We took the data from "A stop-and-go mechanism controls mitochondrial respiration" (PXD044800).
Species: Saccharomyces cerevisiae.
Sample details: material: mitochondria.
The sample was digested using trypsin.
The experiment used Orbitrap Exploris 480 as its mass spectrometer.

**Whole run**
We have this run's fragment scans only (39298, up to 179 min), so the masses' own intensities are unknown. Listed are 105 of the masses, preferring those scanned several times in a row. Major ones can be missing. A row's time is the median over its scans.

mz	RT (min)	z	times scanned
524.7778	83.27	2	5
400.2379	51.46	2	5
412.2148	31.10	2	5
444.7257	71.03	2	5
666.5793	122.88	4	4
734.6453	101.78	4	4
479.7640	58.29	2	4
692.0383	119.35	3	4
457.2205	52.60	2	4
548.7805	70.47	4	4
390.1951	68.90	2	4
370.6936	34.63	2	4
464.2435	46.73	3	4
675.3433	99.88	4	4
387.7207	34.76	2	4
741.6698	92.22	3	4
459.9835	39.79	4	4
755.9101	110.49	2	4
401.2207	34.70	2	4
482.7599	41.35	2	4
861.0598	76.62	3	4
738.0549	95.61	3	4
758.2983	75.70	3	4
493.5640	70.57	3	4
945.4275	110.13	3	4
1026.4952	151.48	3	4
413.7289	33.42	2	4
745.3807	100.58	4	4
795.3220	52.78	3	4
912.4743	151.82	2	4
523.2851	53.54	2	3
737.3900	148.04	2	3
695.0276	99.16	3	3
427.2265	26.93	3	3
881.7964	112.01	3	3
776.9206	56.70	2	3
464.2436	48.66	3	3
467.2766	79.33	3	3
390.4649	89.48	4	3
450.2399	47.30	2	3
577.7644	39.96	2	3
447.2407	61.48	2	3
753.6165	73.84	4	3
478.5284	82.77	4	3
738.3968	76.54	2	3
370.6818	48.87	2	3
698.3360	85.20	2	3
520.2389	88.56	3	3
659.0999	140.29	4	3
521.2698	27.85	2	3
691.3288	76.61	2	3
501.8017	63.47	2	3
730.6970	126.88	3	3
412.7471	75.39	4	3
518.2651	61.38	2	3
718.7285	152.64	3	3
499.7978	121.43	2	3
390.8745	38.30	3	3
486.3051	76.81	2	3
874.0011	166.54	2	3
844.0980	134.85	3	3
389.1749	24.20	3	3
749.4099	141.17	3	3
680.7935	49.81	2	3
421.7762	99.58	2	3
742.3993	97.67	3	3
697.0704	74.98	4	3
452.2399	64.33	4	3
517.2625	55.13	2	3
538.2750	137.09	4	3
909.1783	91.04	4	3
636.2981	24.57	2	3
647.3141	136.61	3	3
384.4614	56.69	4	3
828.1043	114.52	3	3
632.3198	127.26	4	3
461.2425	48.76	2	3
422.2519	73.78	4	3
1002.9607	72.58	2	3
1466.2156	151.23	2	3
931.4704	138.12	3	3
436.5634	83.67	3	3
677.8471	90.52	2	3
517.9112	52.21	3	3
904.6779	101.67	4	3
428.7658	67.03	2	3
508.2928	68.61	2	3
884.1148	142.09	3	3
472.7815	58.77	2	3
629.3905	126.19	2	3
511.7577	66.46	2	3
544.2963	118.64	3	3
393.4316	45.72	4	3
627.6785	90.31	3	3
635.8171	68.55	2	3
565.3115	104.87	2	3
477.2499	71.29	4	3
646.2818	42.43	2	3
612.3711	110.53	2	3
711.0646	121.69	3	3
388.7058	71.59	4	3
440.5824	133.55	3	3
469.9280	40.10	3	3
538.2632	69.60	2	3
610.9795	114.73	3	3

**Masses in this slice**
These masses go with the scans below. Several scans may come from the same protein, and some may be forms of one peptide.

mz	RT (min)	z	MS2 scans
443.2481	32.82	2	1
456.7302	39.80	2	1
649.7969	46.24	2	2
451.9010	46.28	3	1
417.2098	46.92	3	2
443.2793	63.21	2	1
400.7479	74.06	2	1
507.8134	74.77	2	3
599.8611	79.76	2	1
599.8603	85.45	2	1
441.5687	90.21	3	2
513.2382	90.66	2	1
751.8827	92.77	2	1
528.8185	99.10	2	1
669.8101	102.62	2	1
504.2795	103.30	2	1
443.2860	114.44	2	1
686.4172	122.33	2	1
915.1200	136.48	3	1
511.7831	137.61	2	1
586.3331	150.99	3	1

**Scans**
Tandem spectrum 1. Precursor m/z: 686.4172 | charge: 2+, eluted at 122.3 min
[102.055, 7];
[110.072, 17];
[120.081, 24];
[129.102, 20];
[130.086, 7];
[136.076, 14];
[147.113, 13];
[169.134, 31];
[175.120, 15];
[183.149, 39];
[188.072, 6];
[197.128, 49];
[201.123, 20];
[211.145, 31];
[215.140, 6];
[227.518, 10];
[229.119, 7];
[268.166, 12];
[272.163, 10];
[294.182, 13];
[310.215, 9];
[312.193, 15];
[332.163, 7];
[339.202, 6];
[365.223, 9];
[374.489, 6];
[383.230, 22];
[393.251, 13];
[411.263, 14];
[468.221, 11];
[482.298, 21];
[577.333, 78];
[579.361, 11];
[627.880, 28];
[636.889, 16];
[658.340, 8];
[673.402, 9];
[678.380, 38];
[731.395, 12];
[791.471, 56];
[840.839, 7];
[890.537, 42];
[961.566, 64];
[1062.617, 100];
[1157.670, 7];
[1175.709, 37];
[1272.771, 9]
What it could be: {"VPLTAVLTPSFVK": "99%"}
From: Putative N-terminal acetyltransferase 2 (NAT2, P37293)
Explained peaks: 120.08 (immonium F), 129.10 (y1-H2O+), 130.09 (y1-NH3+), 147.11 (y1+), 169.13 (a2+), 183.15 (int. PL-CO), 197.13 (b2+), 211.15 (int. PL), 215.14 (int. LT), 272.16 (int. TAV), 294.18 (int. PLT-H2O), 310.22 (b3+), 312.19 (int. PLT), 332.16 (int. PSF), 383.23 (int. PLTA), 393.25 (y3+), 411.26 (b4+), 482.30 (b5+), 577.33 (y5+), 579.36 (y11-H2O++), 627.88 (y12-H2O++), 636.89 (y12++), 678.38 (y6+), 791.47 (y7+), 890.54 (y8+), 961.57 (y9+), 1062.62 (y10+), 1157.67 (y11-H2O+), 1175.71 (y11+), 1272.77 (y12+)

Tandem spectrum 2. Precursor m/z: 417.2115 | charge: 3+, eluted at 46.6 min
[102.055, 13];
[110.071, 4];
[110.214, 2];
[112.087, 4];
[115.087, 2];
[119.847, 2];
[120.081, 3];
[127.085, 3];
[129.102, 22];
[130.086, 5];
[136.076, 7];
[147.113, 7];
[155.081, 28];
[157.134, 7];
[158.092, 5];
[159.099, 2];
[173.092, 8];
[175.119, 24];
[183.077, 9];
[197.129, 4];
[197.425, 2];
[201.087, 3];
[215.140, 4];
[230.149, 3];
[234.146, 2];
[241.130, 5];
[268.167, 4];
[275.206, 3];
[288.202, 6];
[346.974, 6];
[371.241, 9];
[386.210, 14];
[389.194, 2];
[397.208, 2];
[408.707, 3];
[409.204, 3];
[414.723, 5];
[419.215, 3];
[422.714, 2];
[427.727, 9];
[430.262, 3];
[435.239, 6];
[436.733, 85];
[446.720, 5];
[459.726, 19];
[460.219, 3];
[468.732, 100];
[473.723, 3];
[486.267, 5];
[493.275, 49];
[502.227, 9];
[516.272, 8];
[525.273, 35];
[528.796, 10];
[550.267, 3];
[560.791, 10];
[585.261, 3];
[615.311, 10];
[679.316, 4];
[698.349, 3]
What it could be: {"EAITREDM(+15.99)IR": "99%"}
From: Mitochondrial inner membrane m-AAA protease component YTA10 (AFG3, P39925)
Explained peaks: 102.06 (a1+), 112.09 (immonium R-NH3), 158.09 (y1-NH3+), 173.09 (a2+), 175.12 (y1+), 183.08 (b2-H2O+), 197.13 (int. IT-H2O), 201.09 (b2+), 215.14 (int. IT), 288.20 (y2+), 371.24 (y3-CH4SO+), 397.21 (b4-H2O+), 409.20 (y6-H2O++), 435.24 (y3+), 436.73 (y7-CH4SO++), 459.73 (y7-H2O++), 460.22 (y7-NH3++), 468.73 (y7++), 486.27 (y4-CH4SO+), 493.28 (y8-CH4SO++), 502.23 (int. TRED), 516.27 (y8-H2O++), 525.27 (y8++), 528.80 (y9-CH4SO++), 550.27 (y4+), 560.79 (y9++), 615.31 (y5-CH4SO+), 679.32 (y5+)

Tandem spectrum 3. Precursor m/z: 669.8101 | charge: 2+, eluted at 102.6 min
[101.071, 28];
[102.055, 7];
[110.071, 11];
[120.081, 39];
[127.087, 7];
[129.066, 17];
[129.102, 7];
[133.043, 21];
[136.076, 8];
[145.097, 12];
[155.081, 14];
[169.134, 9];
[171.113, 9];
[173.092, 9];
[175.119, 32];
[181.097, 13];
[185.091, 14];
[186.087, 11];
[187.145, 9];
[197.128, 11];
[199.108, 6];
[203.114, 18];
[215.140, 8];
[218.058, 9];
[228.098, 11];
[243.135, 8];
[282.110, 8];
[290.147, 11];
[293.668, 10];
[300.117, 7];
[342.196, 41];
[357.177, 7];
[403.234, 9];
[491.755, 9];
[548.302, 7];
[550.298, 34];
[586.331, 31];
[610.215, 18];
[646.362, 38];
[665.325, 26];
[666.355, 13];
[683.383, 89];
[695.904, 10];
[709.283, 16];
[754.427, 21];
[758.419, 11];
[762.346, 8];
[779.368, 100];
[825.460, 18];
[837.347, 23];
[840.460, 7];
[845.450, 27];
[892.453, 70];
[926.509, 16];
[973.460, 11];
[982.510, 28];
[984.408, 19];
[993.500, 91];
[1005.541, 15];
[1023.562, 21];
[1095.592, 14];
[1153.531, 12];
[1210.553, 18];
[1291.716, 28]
What it could be: {"GAGC(+57.02)TINDFLDR": "99%"}
From: 4-hydroxybenzoate polyprenyltransferase, mitochondrial (COQ2, P32378)
Explained peaks: 101.07 (a2+), 120.08 (immonium F), 129.07 (b2+), 133.04 (immonium C(cam)), 175.12 (y1+), 186.09 (b3+), 290.15 (y2+), 403.23 (y3+), 550.30 (y4+), 665.33 (y5+), 762.35 (y6-NH3+), 779.37 (y6+), 892.45 (y7+), 993.50 (y8+), 1153.53 (y9+), 1210.55 (y10+)
Probably co-isolated: ATTTLEVPVLHSGQEVGIR, 3+, precursor 669.70. Ions: 173.09 (b2+), 758.42 (y7+), 845.45 (y8+), 982.51 (y9+), 1095.59 (y10+), 1291.72 (y12+)

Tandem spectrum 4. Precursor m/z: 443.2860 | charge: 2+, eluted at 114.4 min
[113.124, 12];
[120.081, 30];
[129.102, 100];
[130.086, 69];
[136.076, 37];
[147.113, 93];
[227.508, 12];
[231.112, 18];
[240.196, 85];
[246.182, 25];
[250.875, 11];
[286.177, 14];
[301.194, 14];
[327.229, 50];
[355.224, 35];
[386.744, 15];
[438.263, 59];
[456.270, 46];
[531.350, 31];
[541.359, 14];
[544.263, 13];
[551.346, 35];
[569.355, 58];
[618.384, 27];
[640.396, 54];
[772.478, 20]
What it could be: none found

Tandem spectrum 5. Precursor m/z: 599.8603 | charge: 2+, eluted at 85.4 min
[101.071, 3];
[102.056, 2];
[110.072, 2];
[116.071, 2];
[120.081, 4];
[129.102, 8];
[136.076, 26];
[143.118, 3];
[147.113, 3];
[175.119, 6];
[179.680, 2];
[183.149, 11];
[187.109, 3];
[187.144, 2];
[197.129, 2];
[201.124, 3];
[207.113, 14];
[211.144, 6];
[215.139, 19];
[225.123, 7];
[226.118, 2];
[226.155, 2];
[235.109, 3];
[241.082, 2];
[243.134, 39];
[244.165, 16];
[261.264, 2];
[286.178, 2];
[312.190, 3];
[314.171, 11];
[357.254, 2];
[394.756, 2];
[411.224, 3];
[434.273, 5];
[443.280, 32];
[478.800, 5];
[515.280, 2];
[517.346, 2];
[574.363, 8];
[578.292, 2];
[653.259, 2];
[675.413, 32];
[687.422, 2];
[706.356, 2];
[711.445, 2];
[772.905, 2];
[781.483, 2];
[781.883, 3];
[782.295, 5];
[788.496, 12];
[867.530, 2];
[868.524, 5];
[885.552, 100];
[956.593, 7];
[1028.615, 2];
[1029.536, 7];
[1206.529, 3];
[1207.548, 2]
What it could be: {"(+27.99)-TIAPITGTIKR": "75%", "T(+27.99)IAPITGTIKR": "5%"}
The fragments leave the site open.
From: Cytochrome c oxidase subunit 9, mitochondrial (COX9, P07255)
Explained peaks, taking the likeliest candidate: 102.06 (a1+), 175.12 (y1+), 183.15 (int. PI-CO), 211.14 (int. PI), 215.14 (a2+), 225.12 (b2-H2O+), 243.13 (b2+), 286.18 (a3+), 312.19 (int. PIT), 314.17 (b3+), 394.76 (y7++), 411.22 (b4+), 434.27 (y8-H2O++), 443.28 (y8++), 478.80 (y9++), 517.35 (y4+), 574.36 (y5+), 675.41 (y6+), 788.50 (y7+), 868.52 (y8-NH3+), 885.55 (y8+), 956.59 (y9+)

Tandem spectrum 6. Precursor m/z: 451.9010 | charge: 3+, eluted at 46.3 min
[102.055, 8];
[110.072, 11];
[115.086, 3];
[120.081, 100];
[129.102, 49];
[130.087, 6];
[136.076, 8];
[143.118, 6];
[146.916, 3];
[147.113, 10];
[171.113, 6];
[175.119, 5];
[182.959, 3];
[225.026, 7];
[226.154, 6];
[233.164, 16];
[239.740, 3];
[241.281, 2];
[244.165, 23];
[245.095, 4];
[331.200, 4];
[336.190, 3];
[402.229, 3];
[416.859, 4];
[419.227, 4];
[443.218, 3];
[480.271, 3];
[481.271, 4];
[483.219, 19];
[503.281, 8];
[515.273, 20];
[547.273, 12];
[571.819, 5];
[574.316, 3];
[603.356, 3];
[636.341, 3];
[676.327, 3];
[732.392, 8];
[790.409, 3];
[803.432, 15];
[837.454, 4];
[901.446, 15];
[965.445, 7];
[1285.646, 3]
What it could be: {"FLKPM(+15.99)M(+15.99)ATASPK": "99%"}
From: Mitochondrial ATPase complex subunit ATP10 (ATP10, P18496)
Explained peaks: 120.08 (immonium F), 129.10 (y1-H2O+), 130.09 (y1-NH3+), 147.11 (y1+), 226.15 (y2-H2O+), 233.16 (a2+), 244.17 (y2+), 245.10 (int. PM(+15.99)), 331.20 (y3+), 402.23 (y4+), 483.22 (y9++), 503.28 (y5+), 515.27 (y10-CH4SO++), 547.27 (y10++), 574.32 (y6+), 901.45 (y9-CH4SO+), 965.45 (y9+)

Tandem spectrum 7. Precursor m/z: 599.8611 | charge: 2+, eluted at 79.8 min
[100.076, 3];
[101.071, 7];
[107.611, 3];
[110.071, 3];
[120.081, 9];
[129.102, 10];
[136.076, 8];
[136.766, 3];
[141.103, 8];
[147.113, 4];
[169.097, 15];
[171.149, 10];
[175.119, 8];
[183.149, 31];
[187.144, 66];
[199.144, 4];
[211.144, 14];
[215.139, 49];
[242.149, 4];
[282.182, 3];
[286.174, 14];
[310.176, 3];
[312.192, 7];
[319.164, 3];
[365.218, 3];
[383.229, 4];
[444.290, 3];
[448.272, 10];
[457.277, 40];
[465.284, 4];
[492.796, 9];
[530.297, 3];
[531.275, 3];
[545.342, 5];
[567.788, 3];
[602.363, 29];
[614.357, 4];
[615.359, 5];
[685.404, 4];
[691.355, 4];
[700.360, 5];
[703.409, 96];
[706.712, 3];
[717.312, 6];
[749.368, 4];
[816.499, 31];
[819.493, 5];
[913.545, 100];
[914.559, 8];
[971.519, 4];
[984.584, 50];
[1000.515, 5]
What it could be: {"TIAPITGTIK(+27.99)R": "90%"}
From: Cytochrome c oxidase subunit 9, mitochondrial (COX9, P07255)
Explained peaks: 141.10 (int. AP-CO), 169.10 (int. AP), 175.12 (y1+), 183.15 (int. PI-CO), 187.14 (a2+), 211.14 (int. PI), 215.14 (b2+), 282.18 (int. IAP), 286.17 (b3+), 312.19 (int. PIT), 365.22 (b4-H2O+), 383.23 (b4+), 444.29 (y3+), 448.27 (y8-H2O++), 457.28 (y8++), 492.80 (y9++), 545.34 (y4+), 602.36 (y5+), 685.40 (y6-H2O+), 703.41 (y6+), 816.50 (y7+), 913.55 (y8+), 984.58 (y9+)

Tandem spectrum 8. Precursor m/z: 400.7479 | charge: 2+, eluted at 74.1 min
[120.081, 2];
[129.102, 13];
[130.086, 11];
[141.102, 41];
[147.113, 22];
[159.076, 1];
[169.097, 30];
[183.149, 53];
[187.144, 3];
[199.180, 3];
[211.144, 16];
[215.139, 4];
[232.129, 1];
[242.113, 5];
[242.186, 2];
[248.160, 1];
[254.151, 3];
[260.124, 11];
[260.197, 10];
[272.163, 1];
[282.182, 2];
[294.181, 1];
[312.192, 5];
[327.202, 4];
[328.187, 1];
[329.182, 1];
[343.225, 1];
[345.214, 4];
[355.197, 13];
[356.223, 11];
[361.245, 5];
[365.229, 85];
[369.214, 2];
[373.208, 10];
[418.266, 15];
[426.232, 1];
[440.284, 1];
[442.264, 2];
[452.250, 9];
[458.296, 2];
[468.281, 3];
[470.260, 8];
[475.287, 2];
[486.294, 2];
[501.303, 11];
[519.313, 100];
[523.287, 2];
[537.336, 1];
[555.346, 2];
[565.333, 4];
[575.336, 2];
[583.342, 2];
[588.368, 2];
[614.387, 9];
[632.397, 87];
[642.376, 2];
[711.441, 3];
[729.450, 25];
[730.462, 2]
What it could be: {"APITGTIK": "99%"}
From: Cytochrome c oxidase subunit 9, mitochondrial (COX9, P07255)
Explained peaks: 129.10 (y1-H2O+), 130.09 (y1-NH3+), 141.10 (a2+), 147.11 (y1+), 159.08 (int. TG), 169.10 (b2+), 183.15 (int. PI-CO), 187.14 (int. IT-CO), 211.14 (int. PI), 215.14 (int. IT), 242.11 (int. TGT-H2O), 242.19 (y2-H2O+), 260.12 (int. TGT), 260.20 (y2+), 282.18 (b3+), 294.18 (int. PIT-H2O), 312.19 (int. PIT), 356.22 (y7-H2O++), 361.25 (y3+), 365.23 (y7++), 369.21 (int. PITG), 373.21 (int. ITGT), 418.27 (y4+), 470.26 (int. PITGT), 501.30 (y5-H2O+), 519.31 (y5+), 523.29 (b6-H2O+), 583.34 (int. PITGTI), 614.39 (y6-H2O+), 632.40 (y6+), 711.44 (y7-H2O+), 729.45 (y7+)

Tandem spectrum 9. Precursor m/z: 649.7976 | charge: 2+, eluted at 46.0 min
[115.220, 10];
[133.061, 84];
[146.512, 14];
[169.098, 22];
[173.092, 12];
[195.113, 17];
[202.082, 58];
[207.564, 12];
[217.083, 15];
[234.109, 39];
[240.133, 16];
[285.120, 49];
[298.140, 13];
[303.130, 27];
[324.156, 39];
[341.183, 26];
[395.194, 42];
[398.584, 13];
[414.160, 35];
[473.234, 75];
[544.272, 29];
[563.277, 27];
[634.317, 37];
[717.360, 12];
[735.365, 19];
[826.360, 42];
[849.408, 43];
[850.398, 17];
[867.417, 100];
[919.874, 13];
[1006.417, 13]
What it could be: {"SNTEPPEAPAATN": "99%"}
From: Mitochondrial inner membrane m-AAA protease component YTA10 (AFG3, P39925)
Explained peaks: 133.06 (y1+), 169.10 (int. AP), 173.09 (int. AT), 195.11 (int. PP), 202.08 (b2+), 217.08 (y2-NH3+), 234.11 (y2+), 240.13 (int. APA), 285.12 (b3-H2O+), 298.14 (int. PEA), 303.13 (b3+), 324.16 (int. EPP), 341.18 (int. PAAT), 395.19 (int. PPEA), 414.16 (b4-H2O+), 473.23 (y5+), 544.27 (y6+), 826.36 (b8+), 849.41 (y9-H2O+), 850.40 (y9-NH3+), 867.42 (y9+)

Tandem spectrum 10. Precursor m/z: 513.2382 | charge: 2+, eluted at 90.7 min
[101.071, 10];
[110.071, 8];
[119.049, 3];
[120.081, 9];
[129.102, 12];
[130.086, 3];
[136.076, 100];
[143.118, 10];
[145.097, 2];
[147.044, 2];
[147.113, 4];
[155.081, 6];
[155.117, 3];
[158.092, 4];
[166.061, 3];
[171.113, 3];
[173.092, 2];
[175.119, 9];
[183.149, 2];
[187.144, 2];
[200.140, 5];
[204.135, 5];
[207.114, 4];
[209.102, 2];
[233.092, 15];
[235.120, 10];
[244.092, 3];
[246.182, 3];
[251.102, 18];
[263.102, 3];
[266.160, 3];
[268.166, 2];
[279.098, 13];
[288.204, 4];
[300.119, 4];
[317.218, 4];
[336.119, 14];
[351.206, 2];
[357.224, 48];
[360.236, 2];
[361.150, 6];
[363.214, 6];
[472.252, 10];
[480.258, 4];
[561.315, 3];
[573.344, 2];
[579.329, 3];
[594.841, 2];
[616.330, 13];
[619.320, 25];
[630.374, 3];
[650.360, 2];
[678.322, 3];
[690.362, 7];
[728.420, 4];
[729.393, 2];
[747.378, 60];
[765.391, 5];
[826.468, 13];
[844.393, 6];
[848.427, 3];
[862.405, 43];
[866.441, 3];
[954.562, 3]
What it could be: {"YDGALDCLR": "99%"}
From: ADP,ATP carrier protein 1 (AAC1, P04710)
Explained peaks: 136.08 (immonium Y), 158.09 (y1-NH3+), 175.12 (y1+), 244.09 (int. DGA), 251.10 (a2+), 279.10 (b2+), 288.20 (y2+), 336.12 (b3+), 619.32 (y5+), 690.36 (y6+), 747.38 (y7+), 844.39 (y8-H2O+), 862.41 (y8+)

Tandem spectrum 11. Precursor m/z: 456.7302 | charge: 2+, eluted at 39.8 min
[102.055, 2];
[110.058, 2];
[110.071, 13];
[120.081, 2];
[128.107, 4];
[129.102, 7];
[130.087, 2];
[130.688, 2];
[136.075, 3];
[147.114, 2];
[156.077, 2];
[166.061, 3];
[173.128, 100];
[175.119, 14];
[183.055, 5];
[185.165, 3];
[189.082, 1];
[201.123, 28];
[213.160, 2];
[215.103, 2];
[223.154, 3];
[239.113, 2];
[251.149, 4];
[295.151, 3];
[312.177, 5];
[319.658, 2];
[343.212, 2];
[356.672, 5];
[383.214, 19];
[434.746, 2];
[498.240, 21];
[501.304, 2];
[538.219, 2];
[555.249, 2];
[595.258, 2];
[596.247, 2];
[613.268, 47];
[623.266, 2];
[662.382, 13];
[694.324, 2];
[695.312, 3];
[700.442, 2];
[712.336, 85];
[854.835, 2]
What it could be: {"SIVDDAHR": "99%"}
From: Mitochondrial inner membrane m-AAA protease component YTA10 (AFG3, P39925)
Explained peaks: 110.07 (immonium H), 173.13 (a2+), 175.12 (y1+), 185.17 (int. IV-CO), 201.12 (b2+), 213.16 (int. IV), 215.10 (int. VD), 295.15 (y2-NH3+), 312.18 (y2+), 356.67 (y6++), 383.21 (y3+), 498.24 (y4+), 595.26 (y5-H2O+), 596.25 (y5-NH3+), 613.27 (y5+), 694.32 (y6-H2O+), 695.31 (y6-NH3+), 712.34 (y6+)

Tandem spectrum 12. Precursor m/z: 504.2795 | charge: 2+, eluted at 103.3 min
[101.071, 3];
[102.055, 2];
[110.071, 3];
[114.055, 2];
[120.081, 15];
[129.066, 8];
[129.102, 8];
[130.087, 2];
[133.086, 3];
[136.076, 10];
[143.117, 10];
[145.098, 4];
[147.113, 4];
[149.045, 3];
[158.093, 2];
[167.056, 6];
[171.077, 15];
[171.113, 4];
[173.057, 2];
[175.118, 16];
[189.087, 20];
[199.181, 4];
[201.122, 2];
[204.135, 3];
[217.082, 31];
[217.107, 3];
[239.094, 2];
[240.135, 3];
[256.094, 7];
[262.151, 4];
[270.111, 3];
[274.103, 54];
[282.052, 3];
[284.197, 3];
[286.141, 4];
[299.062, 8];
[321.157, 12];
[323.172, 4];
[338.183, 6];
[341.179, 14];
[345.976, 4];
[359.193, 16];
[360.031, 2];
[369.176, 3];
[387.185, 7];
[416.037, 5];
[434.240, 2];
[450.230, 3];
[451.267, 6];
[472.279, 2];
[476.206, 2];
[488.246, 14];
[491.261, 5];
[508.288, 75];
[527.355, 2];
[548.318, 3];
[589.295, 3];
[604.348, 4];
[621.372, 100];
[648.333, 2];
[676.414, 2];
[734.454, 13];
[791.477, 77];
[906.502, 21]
What it could be: {"TDGLLGLYR": "99%"}
From: ADP,ATP carrier protein 1 (AAC1, P04710)
Explained peaks: 136.08 (immonium Y), 143.12 (int. GL-CO), 158.09 (y1-NH3+), 171.11 (int. GL), 173.06 (int. DG), 175.12 (y1+), 189.09 (a2+), 217.08 (b2+), 256.09 (b3-H2O+), 274.10 (b3+), 284.20 (int. GLL), 286.14 (int. DGL), 321.16 (y2-NH3+), 338.18 (y2+), 359.19 (a4+), 369.18 (b4-H2O+), 387.19 (b4+), 434.24 (y3-NH3+), 451.27 (y3+), 491.26 (y4-NH3+), 508.29 (y4+), 604.35 (y5-NH3+), 621.37 (y5+), 734.45 (y6+), 791.48 (y7+), 906.50 (y8+)

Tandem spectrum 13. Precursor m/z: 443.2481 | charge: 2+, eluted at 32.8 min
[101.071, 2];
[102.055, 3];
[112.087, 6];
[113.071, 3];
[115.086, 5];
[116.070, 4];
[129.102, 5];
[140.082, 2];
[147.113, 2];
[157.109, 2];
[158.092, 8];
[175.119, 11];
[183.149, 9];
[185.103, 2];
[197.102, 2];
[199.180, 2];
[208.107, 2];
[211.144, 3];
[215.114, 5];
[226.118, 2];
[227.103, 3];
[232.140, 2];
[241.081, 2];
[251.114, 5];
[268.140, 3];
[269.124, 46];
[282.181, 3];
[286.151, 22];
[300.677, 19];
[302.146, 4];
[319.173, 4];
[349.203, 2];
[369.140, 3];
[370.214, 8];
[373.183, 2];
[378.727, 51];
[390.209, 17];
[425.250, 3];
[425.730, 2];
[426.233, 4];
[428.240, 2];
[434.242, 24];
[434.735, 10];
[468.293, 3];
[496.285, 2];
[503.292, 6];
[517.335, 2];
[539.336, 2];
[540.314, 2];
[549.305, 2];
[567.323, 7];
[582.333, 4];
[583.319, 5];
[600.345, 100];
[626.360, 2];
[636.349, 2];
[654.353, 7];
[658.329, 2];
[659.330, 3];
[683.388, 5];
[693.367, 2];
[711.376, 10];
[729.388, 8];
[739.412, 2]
What it could be: {"ERPIASGR": "99%"}
From: 4-hydroxybenzoate polyprenyltransferase, mitochondrial (COQ2, P32378)
Explained peaks: 102.06 (a1+), 112.09 (immonium R-NH3), 157.11 (y1-H2O+), 158.09 (y1-NH3+), 175.12 (y1+), 183.15 (int. PI-CO), 211.14 (int. PI), 215.11 (y2-NH3+), 232.14 (y2+), 268.14 (b2-H2O+), 269.12 (b2-NH3+), 282.18 (int. PIA), 286.15 (b2+), 300.68 (y6++), 302.15 (y3-NH3+), 319.17 (y3+), 370.21 (y7-NH3++), 373.18 (y4-NH3+), 378.73 (y7++), 390.21 (y4+), 426.23 (int. PIASG), 434.24 (parent-H2O++), 434.74 (parent-NH3++), 468.29 (a4+), 496.29 (b4+), 503.29 (y5+), 567.32 (b5+), 582.33 (y6-H2O+), 583.32 (y6-NH3+), 600.35 (y6+), 626.36 (a6+), 636.35 (b6-H2O+), 654.35 (b6+), 693.37 (b7-H2O+), 711.38 (b7+), 739.41 (y7-NH3+)

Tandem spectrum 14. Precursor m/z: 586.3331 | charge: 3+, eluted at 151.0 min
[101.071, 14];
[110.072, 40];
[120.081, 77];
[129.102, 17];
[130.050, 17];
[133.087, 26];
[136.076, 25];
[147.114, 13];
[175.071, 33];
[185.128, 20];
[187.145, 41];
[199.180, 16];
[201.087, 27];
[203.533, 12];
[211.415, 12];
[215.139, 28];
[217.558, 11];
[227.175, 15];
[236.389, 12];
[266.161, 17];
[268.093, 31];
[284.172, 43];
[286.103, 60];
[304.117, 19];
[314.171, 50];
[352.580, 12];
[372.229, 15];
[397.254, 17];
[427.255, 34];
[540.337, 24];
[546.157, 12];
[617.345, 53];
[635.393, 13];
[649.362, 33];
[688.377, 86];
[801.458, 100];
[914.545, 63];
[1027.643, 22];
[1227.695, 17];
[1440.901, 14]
What it could be: {"DSTLLAELLIAYGIHK": "99%"}
From: Putative N-terminal acetyltransferase 2 (NAT2, P37293)
Explained peaks: 110.07 (immonium H), 129.10 (y1-H2O+), 136.08 (immonium Y), 147.11 (y1+), 175.07 (a2+), 185.13 (int. LA), 187.15 (int. TL-CO), 199.18 (int. LL-CO), 201.09 (int. AE), 215.14 (int. TL), 227.18 (int. LL), 266.16 (y2-H2O+), 284.17 (y2+), 286.10 (b3-H2O+), 304.12 (b3+), 314.17 (int. LAE), 397.25 (y3+), 427.26 (int. LLAE), 617.35 (y5+), 688.38 (y6+), 801.46 (y7+), 914.55 (y8+), 1027.64 (y9+), 1227.70 (y11+)

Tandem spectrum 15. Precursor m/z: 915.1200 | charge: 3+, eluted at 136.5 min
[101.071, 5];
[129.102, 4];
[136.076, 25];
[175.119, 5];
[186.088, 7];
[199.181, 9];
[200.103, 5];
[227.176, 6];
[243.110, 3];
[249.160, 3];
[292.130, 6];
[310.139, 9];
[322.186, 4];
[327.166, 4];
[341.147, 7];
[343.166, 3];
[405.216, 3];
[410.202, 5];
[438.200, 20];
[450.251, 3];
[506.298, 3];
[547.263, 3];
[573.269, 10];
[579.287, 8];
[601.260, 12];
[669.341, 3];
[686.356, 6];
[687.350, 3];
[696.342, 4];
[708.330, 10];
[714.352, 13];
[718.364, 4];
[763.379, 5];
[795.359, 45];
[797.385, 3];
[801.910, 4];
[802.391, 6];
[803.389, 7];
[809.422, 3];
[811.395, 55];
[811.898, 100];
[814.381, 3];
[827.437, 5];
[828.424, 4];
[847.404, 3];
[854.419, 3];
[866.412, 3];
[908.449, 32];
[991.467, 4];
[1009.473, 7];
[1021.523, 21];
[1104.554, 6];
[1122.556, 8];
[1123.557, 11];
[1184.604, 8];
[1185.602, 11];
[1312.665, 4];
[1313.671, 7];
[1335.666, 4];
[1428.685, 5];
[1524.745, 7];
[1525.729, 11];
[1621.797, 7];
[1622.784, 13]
What it could be: {"GQGALGYAQYLPPDQYLISEEQFR": "99%"}
From: Mitochondrial inner membrane m-AAA protease component YTA10 (AFG3, P39925)
Explained peaks: 101.07 (immonium Q), 136.08 (immonium Y), 175.12 (y1+), 186.09 (b2+), 199.18 (int. LI-CO), 200.10 (int. AQ), 227.18 (int. LI), 243.11 (b3+), 292.13 (int. QY), 310.14 (int. PPD), 322.19 (y2+), 341.15 (int. PDQ), 405.22 (int. QYL), 410.20 (b5-NH3+), 438.20 (int. PPDQ), 450.25 (y3+), 579.29 (y4+), 601.26 (int. PPDQY), 708.33 (y5+), 714.35 (y11++), 718.36 (b8+), 795.36 (y6+), 802.39 (y13-H2O++), 811.40 (y13++), 811.90 (y13++ M+1), 908.45 (y7+), 991.47 (b10-H2O+), 1009.47 (b10+), 1021.52 (y8+), 1104.55 (b11-H2O+), 1122.56 (b11+), 1123.56 (b11+ M+1), 1184.60 (y9+), 1185.60 (y9+ M+1), 1312.67 (y10+), 1524.75 (y12+), 1621.80 (y13+)

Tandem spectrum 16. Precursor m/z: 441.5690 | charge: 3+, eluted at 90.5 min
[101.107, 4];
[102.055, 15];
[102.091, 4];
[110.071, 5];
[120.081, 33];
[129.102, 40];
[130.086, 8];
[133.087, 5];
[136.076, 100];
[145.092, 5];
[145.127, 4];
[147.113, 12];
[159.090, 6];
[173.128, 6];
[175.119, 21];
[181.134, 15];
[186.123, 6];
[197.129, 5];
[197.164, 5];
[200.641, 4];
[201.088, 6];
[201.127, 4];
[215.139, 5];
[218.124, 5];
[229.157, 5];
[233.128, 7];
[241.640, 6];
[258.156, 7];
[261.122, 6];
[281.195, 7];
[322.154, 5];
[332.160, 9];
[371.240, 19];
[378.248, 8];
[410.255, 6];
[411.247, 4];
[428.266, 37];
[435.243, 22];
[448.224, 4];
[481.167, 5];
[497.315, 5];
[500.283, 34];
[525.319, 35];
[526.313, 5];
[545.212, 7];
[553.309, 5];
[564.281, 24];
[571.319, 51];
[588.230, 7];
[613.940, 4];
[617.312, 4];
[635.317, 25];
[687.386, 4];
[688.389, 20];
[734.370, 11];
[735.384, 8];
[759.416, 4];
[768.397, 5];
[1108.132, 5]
What it could be: {"KWIPYAELM(+15.99)R": "99%"}
From: 4-hydroxybenzoate polyprenyltransferase, mitochondrial (COQ2, P32378)
Explained peaks: 101.11 (a1+), 102.06 (immonium E), 136.08 (immonium Y), 159.09 (immonium W), 175.12 (y1+), 186.12 (y3-CH4SO++), 201.09 (int. AE), 218.12 (y3++), 233.13 (int. PY-CO), 258.16 (y2-CH4SO+), 261.12 (int. PY), 322.15 (y2+), 332.16 (int. PYA), 371.24 (y3-CH4SO+), 410.26 (b3-H2O+), 411.25 (b3-NH3+), 428.27 (b3+), 435.24 (y3+), 448.22 (y7++), 500.28 (y4-CH4SO+), 525.32 (b4+), 564.28 (y4+), 571.32 (y5-CH4SO+), 617.31 (y5-H2O+), 635.32 (y5+), 688.39 (b5+), 759.42 (b6+)

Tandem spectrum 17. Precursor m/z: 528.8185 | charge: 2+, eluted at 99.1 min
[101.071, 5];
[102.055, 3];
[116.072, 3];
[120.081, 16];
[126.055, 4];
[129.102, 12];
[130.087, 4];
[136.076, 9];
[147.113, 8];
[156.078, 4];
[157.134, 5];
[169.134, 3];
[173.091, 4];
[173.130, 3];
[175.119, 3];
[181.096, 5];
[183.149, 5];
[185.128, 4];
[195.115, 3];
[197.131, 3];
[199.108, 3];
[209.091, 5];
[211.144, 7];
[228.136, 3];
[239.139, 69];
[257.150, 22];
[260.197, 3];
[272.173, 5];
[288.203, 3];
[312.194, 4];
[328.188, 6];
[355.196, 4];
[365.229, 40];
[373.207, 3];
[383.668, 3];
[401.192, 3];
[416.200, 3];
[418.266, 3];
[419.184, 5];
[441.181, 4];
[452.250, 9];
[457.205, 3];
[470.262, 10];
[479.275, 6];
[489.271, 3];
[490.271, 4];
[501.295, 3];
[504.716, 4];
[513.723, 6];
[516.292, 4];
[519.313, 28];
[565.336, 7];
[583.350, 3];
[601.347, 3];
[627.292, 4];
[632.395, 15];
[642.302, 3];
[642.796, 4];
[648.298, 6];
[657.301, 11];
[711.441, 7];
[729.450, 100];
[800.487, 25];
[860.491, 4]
Compared with scan 8, the neutral mass is about 256.14 Da heavier. Recurring here: that scan's y1+, y2+, y4+, y5+, y6+, y7+ and y7++.
What it could be: {"(+42.01)-TIAPITGTIK": "99%"}
From: Cytochrome c oxidase subunit 9, mitochondrial (COX9, P07255)
Explained peaks: 116.07 (a1+), 129.10 (y1-H2O+), 130.09 (y1-NH3+), 147.11 (y1+), 157.13 (int. IA-CO), 183.15 (int. PI-CO), 185.13 (int. IA), 211.14 (int. PI), 239.14 (b2-H2O+), 257.15 (b2+), 260.20 (y2+), 312.19 (int. PIT), 328.19 (b3+), 365.23 (y7++), 373.21 (int. ITGT), 418.27 (y4+), 470.26 (int. PITGT), 519.31 (y5+), 632.40 (y6+), 711.44 (y7-H2O+), 729.45 (y7+), 800.49 (y8+)

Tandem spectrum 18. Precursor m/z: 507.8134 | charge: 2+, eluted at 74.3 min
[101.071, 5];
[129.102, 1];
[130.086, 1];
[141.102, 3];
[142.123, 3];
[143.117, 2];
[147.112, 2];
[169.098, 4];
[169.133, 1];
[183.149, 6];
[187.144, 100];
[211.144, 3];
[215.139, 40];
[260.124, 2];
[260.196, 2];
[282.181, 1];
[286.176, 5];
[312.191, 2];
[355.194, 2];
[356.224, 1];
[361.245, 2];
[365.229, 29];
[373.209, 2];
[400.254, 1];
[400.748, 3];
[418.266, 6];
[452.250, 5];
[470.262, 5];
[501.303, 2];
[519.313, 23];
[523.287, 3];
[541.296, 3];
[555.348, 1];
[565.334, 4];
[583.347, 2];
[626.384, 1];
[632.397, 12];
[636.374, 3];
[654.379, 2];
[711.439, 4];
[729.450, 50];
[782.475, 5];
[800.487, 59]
Compared with scan 17, the neutral mass is about 42.01 Da lighter. Shared peaks include scan 17's y1+, y2+, y4+, y5+, y6+, y7+, y7++ and y8+. Shifted by that mass: that scan's b2+ to 215.14, b3+ to 286.18.
What it could be: {"TIAPITGTIK": "99%"}
From: Cytochrome c oxidase subunit 9, mitochondrial (COX9, P07255)
Explained peaks: 129.10 (y1-H2O+), 130.09 (y1-NH3+), 141.10 (int. AP-CO), 147.11 (y1+), 169.10 (int. AP), 183.15 (int. PI-CO), 187.14 (a2+), 211.14 (int. PI), 215.14 (b2+), 260.12 (int. TGT), 260.20 (y2+), 282.18 (int. IAP), 286.18 (b3+), 312.19 (int. PIT), 356.22 (y7-H2O++), 361.25 (y3+), 365.23 (y7++), 373.21 (int. ITGT), 400.25 (y4-H2O+), 400.75 (y8++), 418.27 (y4+), 470.26 (int. PITGT), 501.30 (y5-H2O+), 519.31 (y5+), 583.35 (int. PITGTI), 626.38 (a7+), 632.40 (y6+), 636.37 (b7-H2O+), 654.38 (b7+), 711.44 (y7-H2O+), 729.45 (y7+), 782.48 (y8-H2O+), 800.49 (y8+)

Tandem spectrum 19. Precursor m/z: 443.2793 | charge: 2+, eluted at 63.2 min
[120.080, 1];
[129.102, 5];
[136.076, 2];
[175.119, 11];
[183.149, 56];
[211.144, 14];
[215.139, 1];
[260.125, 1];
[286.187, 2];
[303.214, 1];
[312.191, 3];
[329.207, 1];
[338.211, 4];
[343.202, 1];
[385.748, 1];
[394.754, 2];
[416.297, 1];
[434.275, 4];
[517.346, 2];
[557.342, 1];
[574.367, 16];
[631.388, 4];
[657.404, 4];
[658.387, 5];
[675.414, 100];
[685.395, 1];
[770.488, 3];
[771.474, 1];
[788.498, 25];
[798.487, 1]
What it could be: {"PITGTIKR": "99%"}
From: Cytochrome c oxidase subunit 9, mitochondrial (COX9, P07255)
Explained peaks: 175.12 (y1+), 183.15 (a2+), 211.14 (b2+), 215.14 (int. IT), 260.13 (int. TGT), 286.19 (y2-NH3+), 303.21 (y2+), 312.19 (b3+), 329.21 (y6-H2O++), 338.21 (y6++), 385.75 (y7-H2O++), 394.75 (y7++), 416.30 (y3+), 434.28 (parent-H2O++), 517.35 (y4+), 557.34 (y5-NH3+), 574.37 (y5+), 657.40 (y6-H2O+), 658.39 (y6-NH3+), 675.41 (y6+), 770.49 (y7-H2O+), 771.47 (y7-NH3+), 788.50 (y7+)

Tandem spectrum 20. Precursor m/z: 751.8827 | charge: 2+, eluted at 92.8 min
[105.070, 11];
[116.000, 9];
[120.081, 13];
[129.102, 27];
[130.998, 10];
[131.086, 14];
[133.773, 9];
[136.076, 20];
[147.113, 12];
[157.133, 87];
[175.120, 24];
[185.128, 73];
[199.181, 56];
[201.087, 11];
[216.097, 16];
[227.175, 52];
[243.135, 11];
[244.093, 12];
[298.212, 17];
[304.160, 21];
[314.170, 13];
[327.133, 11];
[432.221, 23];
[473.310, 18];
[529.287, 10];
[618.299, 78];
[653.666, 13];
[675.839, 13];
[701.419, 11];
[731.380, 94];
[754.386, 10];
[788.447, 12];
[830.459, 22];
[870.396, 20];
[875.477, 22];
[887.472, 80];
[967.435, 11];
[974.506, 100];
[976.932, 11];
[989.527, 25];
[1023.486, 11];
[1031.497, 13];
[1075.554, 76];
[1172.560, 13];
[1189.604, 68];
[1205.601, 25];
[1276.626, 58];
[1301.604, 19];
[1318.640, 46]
What it could be: {"ALENTSGVIWQER": "99%"}
From: Early meiotic induction protein 1 (EMI1, Q04406)
Explained peaks: 157.13 (a2+), 175.12 (y1+), 185.13 (b2+), 216.10 (int. NT), 243.14 (int. LE), 244.09 (int. EN), 304.16 (y2+), 314.17 (b3+), 432.22 (y3+), 618.30 (y4+), 731.38 (y5+), 830.46 (y6+), 887.47 (y7+), 974.51 (y8+), 1075.55 (y9+), 1172.56 (y10-NH3+), 1189.60 (y10+), 1301.60 (y11-NH3+), 1318.64 (y11+)

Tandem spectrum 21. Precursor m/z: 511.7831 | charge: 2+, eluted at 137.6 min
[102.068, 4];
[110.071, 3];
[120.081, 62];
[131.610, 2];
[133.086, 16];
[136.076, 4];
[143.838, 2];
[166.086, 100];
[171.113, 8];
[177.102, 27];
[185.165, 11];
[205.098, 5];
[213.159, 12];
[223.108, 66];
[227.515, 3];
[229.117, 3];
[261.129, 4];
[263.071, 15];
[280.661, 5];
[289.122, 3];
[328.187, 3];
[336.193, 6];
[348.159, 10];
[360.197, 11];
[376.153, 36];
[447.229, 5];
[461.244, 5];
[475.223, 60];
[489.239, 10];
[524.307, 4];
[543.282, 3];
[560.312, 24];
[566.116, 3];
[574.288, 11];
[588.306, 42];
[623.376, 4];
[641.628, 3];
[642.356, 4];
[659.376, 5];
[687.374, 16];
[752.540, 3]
What it could be: {"VIM(+15.99)DIVLGF": "99%"}
From: Cytochrome c oxidase subunit 9, mitochondrial (COX9, P07255)
Explained peaks: 120.08 (immonium F), 166.09 (y1+), 171.11 (int. LG), 185.17 (a2+), 205.10 (y2-H2O+), 213.16 (b2+), 223.11 (y2+), 229.12 (int. DI), 263.07 (int. M(+15.99)D), 328.19 (int. DIV), 336.19 (y3+), 360.20 (b3+), 376.15 (int. IM(+15.99)D), 447.23 (a4+), 475.22 (b4+), 489.24 (int. IM(+15.99)DI), 524.31 (b5-CH4SO+), 560.31 (a5+), 588.31 (b5+), 623.38 (b6-CH4SO+), 659.38 (a6+), 687.37 (b6+)

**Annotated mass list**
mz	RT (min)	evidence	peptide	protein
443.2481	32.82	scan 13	ERPIASGR	COQ2
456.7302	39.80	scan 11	SIVDDAHR	AFG3
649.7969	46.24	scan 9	SNTEPPEAPAATN	AFG3
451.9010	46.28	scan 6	FLKPM(+15.99)M(+15.99)ATASPK	ATP10
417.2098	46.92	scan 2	EAITREDM(+15.99)IR	AFG3
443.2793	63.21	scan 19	PITGTIKR	COX9
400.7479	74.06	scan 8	APITGTIK	COX9
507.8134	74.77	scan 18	TIAPITGTIK	COX9
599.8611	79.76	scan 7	TIAPITGTIK(+27.99)R	COX9
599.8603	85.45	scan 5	(+27.99)-TIAPITGTIKR (site uncertain)	COX9
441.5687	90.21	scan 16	KWIPYAELM(+15.99)R	COQ2
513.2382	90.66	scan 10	YDGALDCLR	AAC1
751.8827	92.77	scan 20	ALENTSGVIWQER	EMI1
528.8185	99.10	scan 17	(+42.01)-TIAPITGTIK	COX9
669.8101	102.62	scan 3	GAGC(+57.02)TINDFLDR	COQ2
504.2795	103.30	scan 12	TDGLLGLYR	AAC1
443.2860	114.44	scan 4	unknown	-
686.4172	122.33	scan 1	VPLTAVLTPSFVK	NAT2
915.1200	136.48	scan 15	GQGALGYAQYLPPDQYLISEEQFR	AFG3
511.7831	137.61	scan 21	VIM(+15.99)DIVLGF	COX9
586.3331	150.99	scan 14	DSTLLAELLIAYGIHK	NAT2

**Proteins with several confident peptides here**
- Scans 1 and 14: 2 peptides of Putative N-terminal acetyltransferase 2 (NAT2, P37293). These scans cover residues 191-206 and 213-225 of its 288 residues.
- Scans 2, 9, 11 and 15: 4 peptides of Mitochondrial inner membrane m-AAA protease component YTA10 (AFG3, P39925). These scans cover residues 584-607, 687-694, 718-727 and 749-761 of its 761 residues.
- Scans 3, 13 and 16: 3 peptides of 4-hydroxybenzoate polyprenyltransferase, mitochondrial (COQ2, P32378). These scans cover residues 79-88, 136-147 and 158-165 of its 372 residues.
- Scans 5, 7, 8, 17, 18, 19 and 21: 5 peptides of Cytochrome c oxidase subunit 9, mitochondrial (COX9, P07255). These scans cover residues 2-12 and 14-22 of its 59 residues.
- Scans 10 and 12: 2 peptides of ADP,ATP carrier protein 1 (AAC1, P04710). These scans cover residues 174-182 and 256-264 of its 309 residues.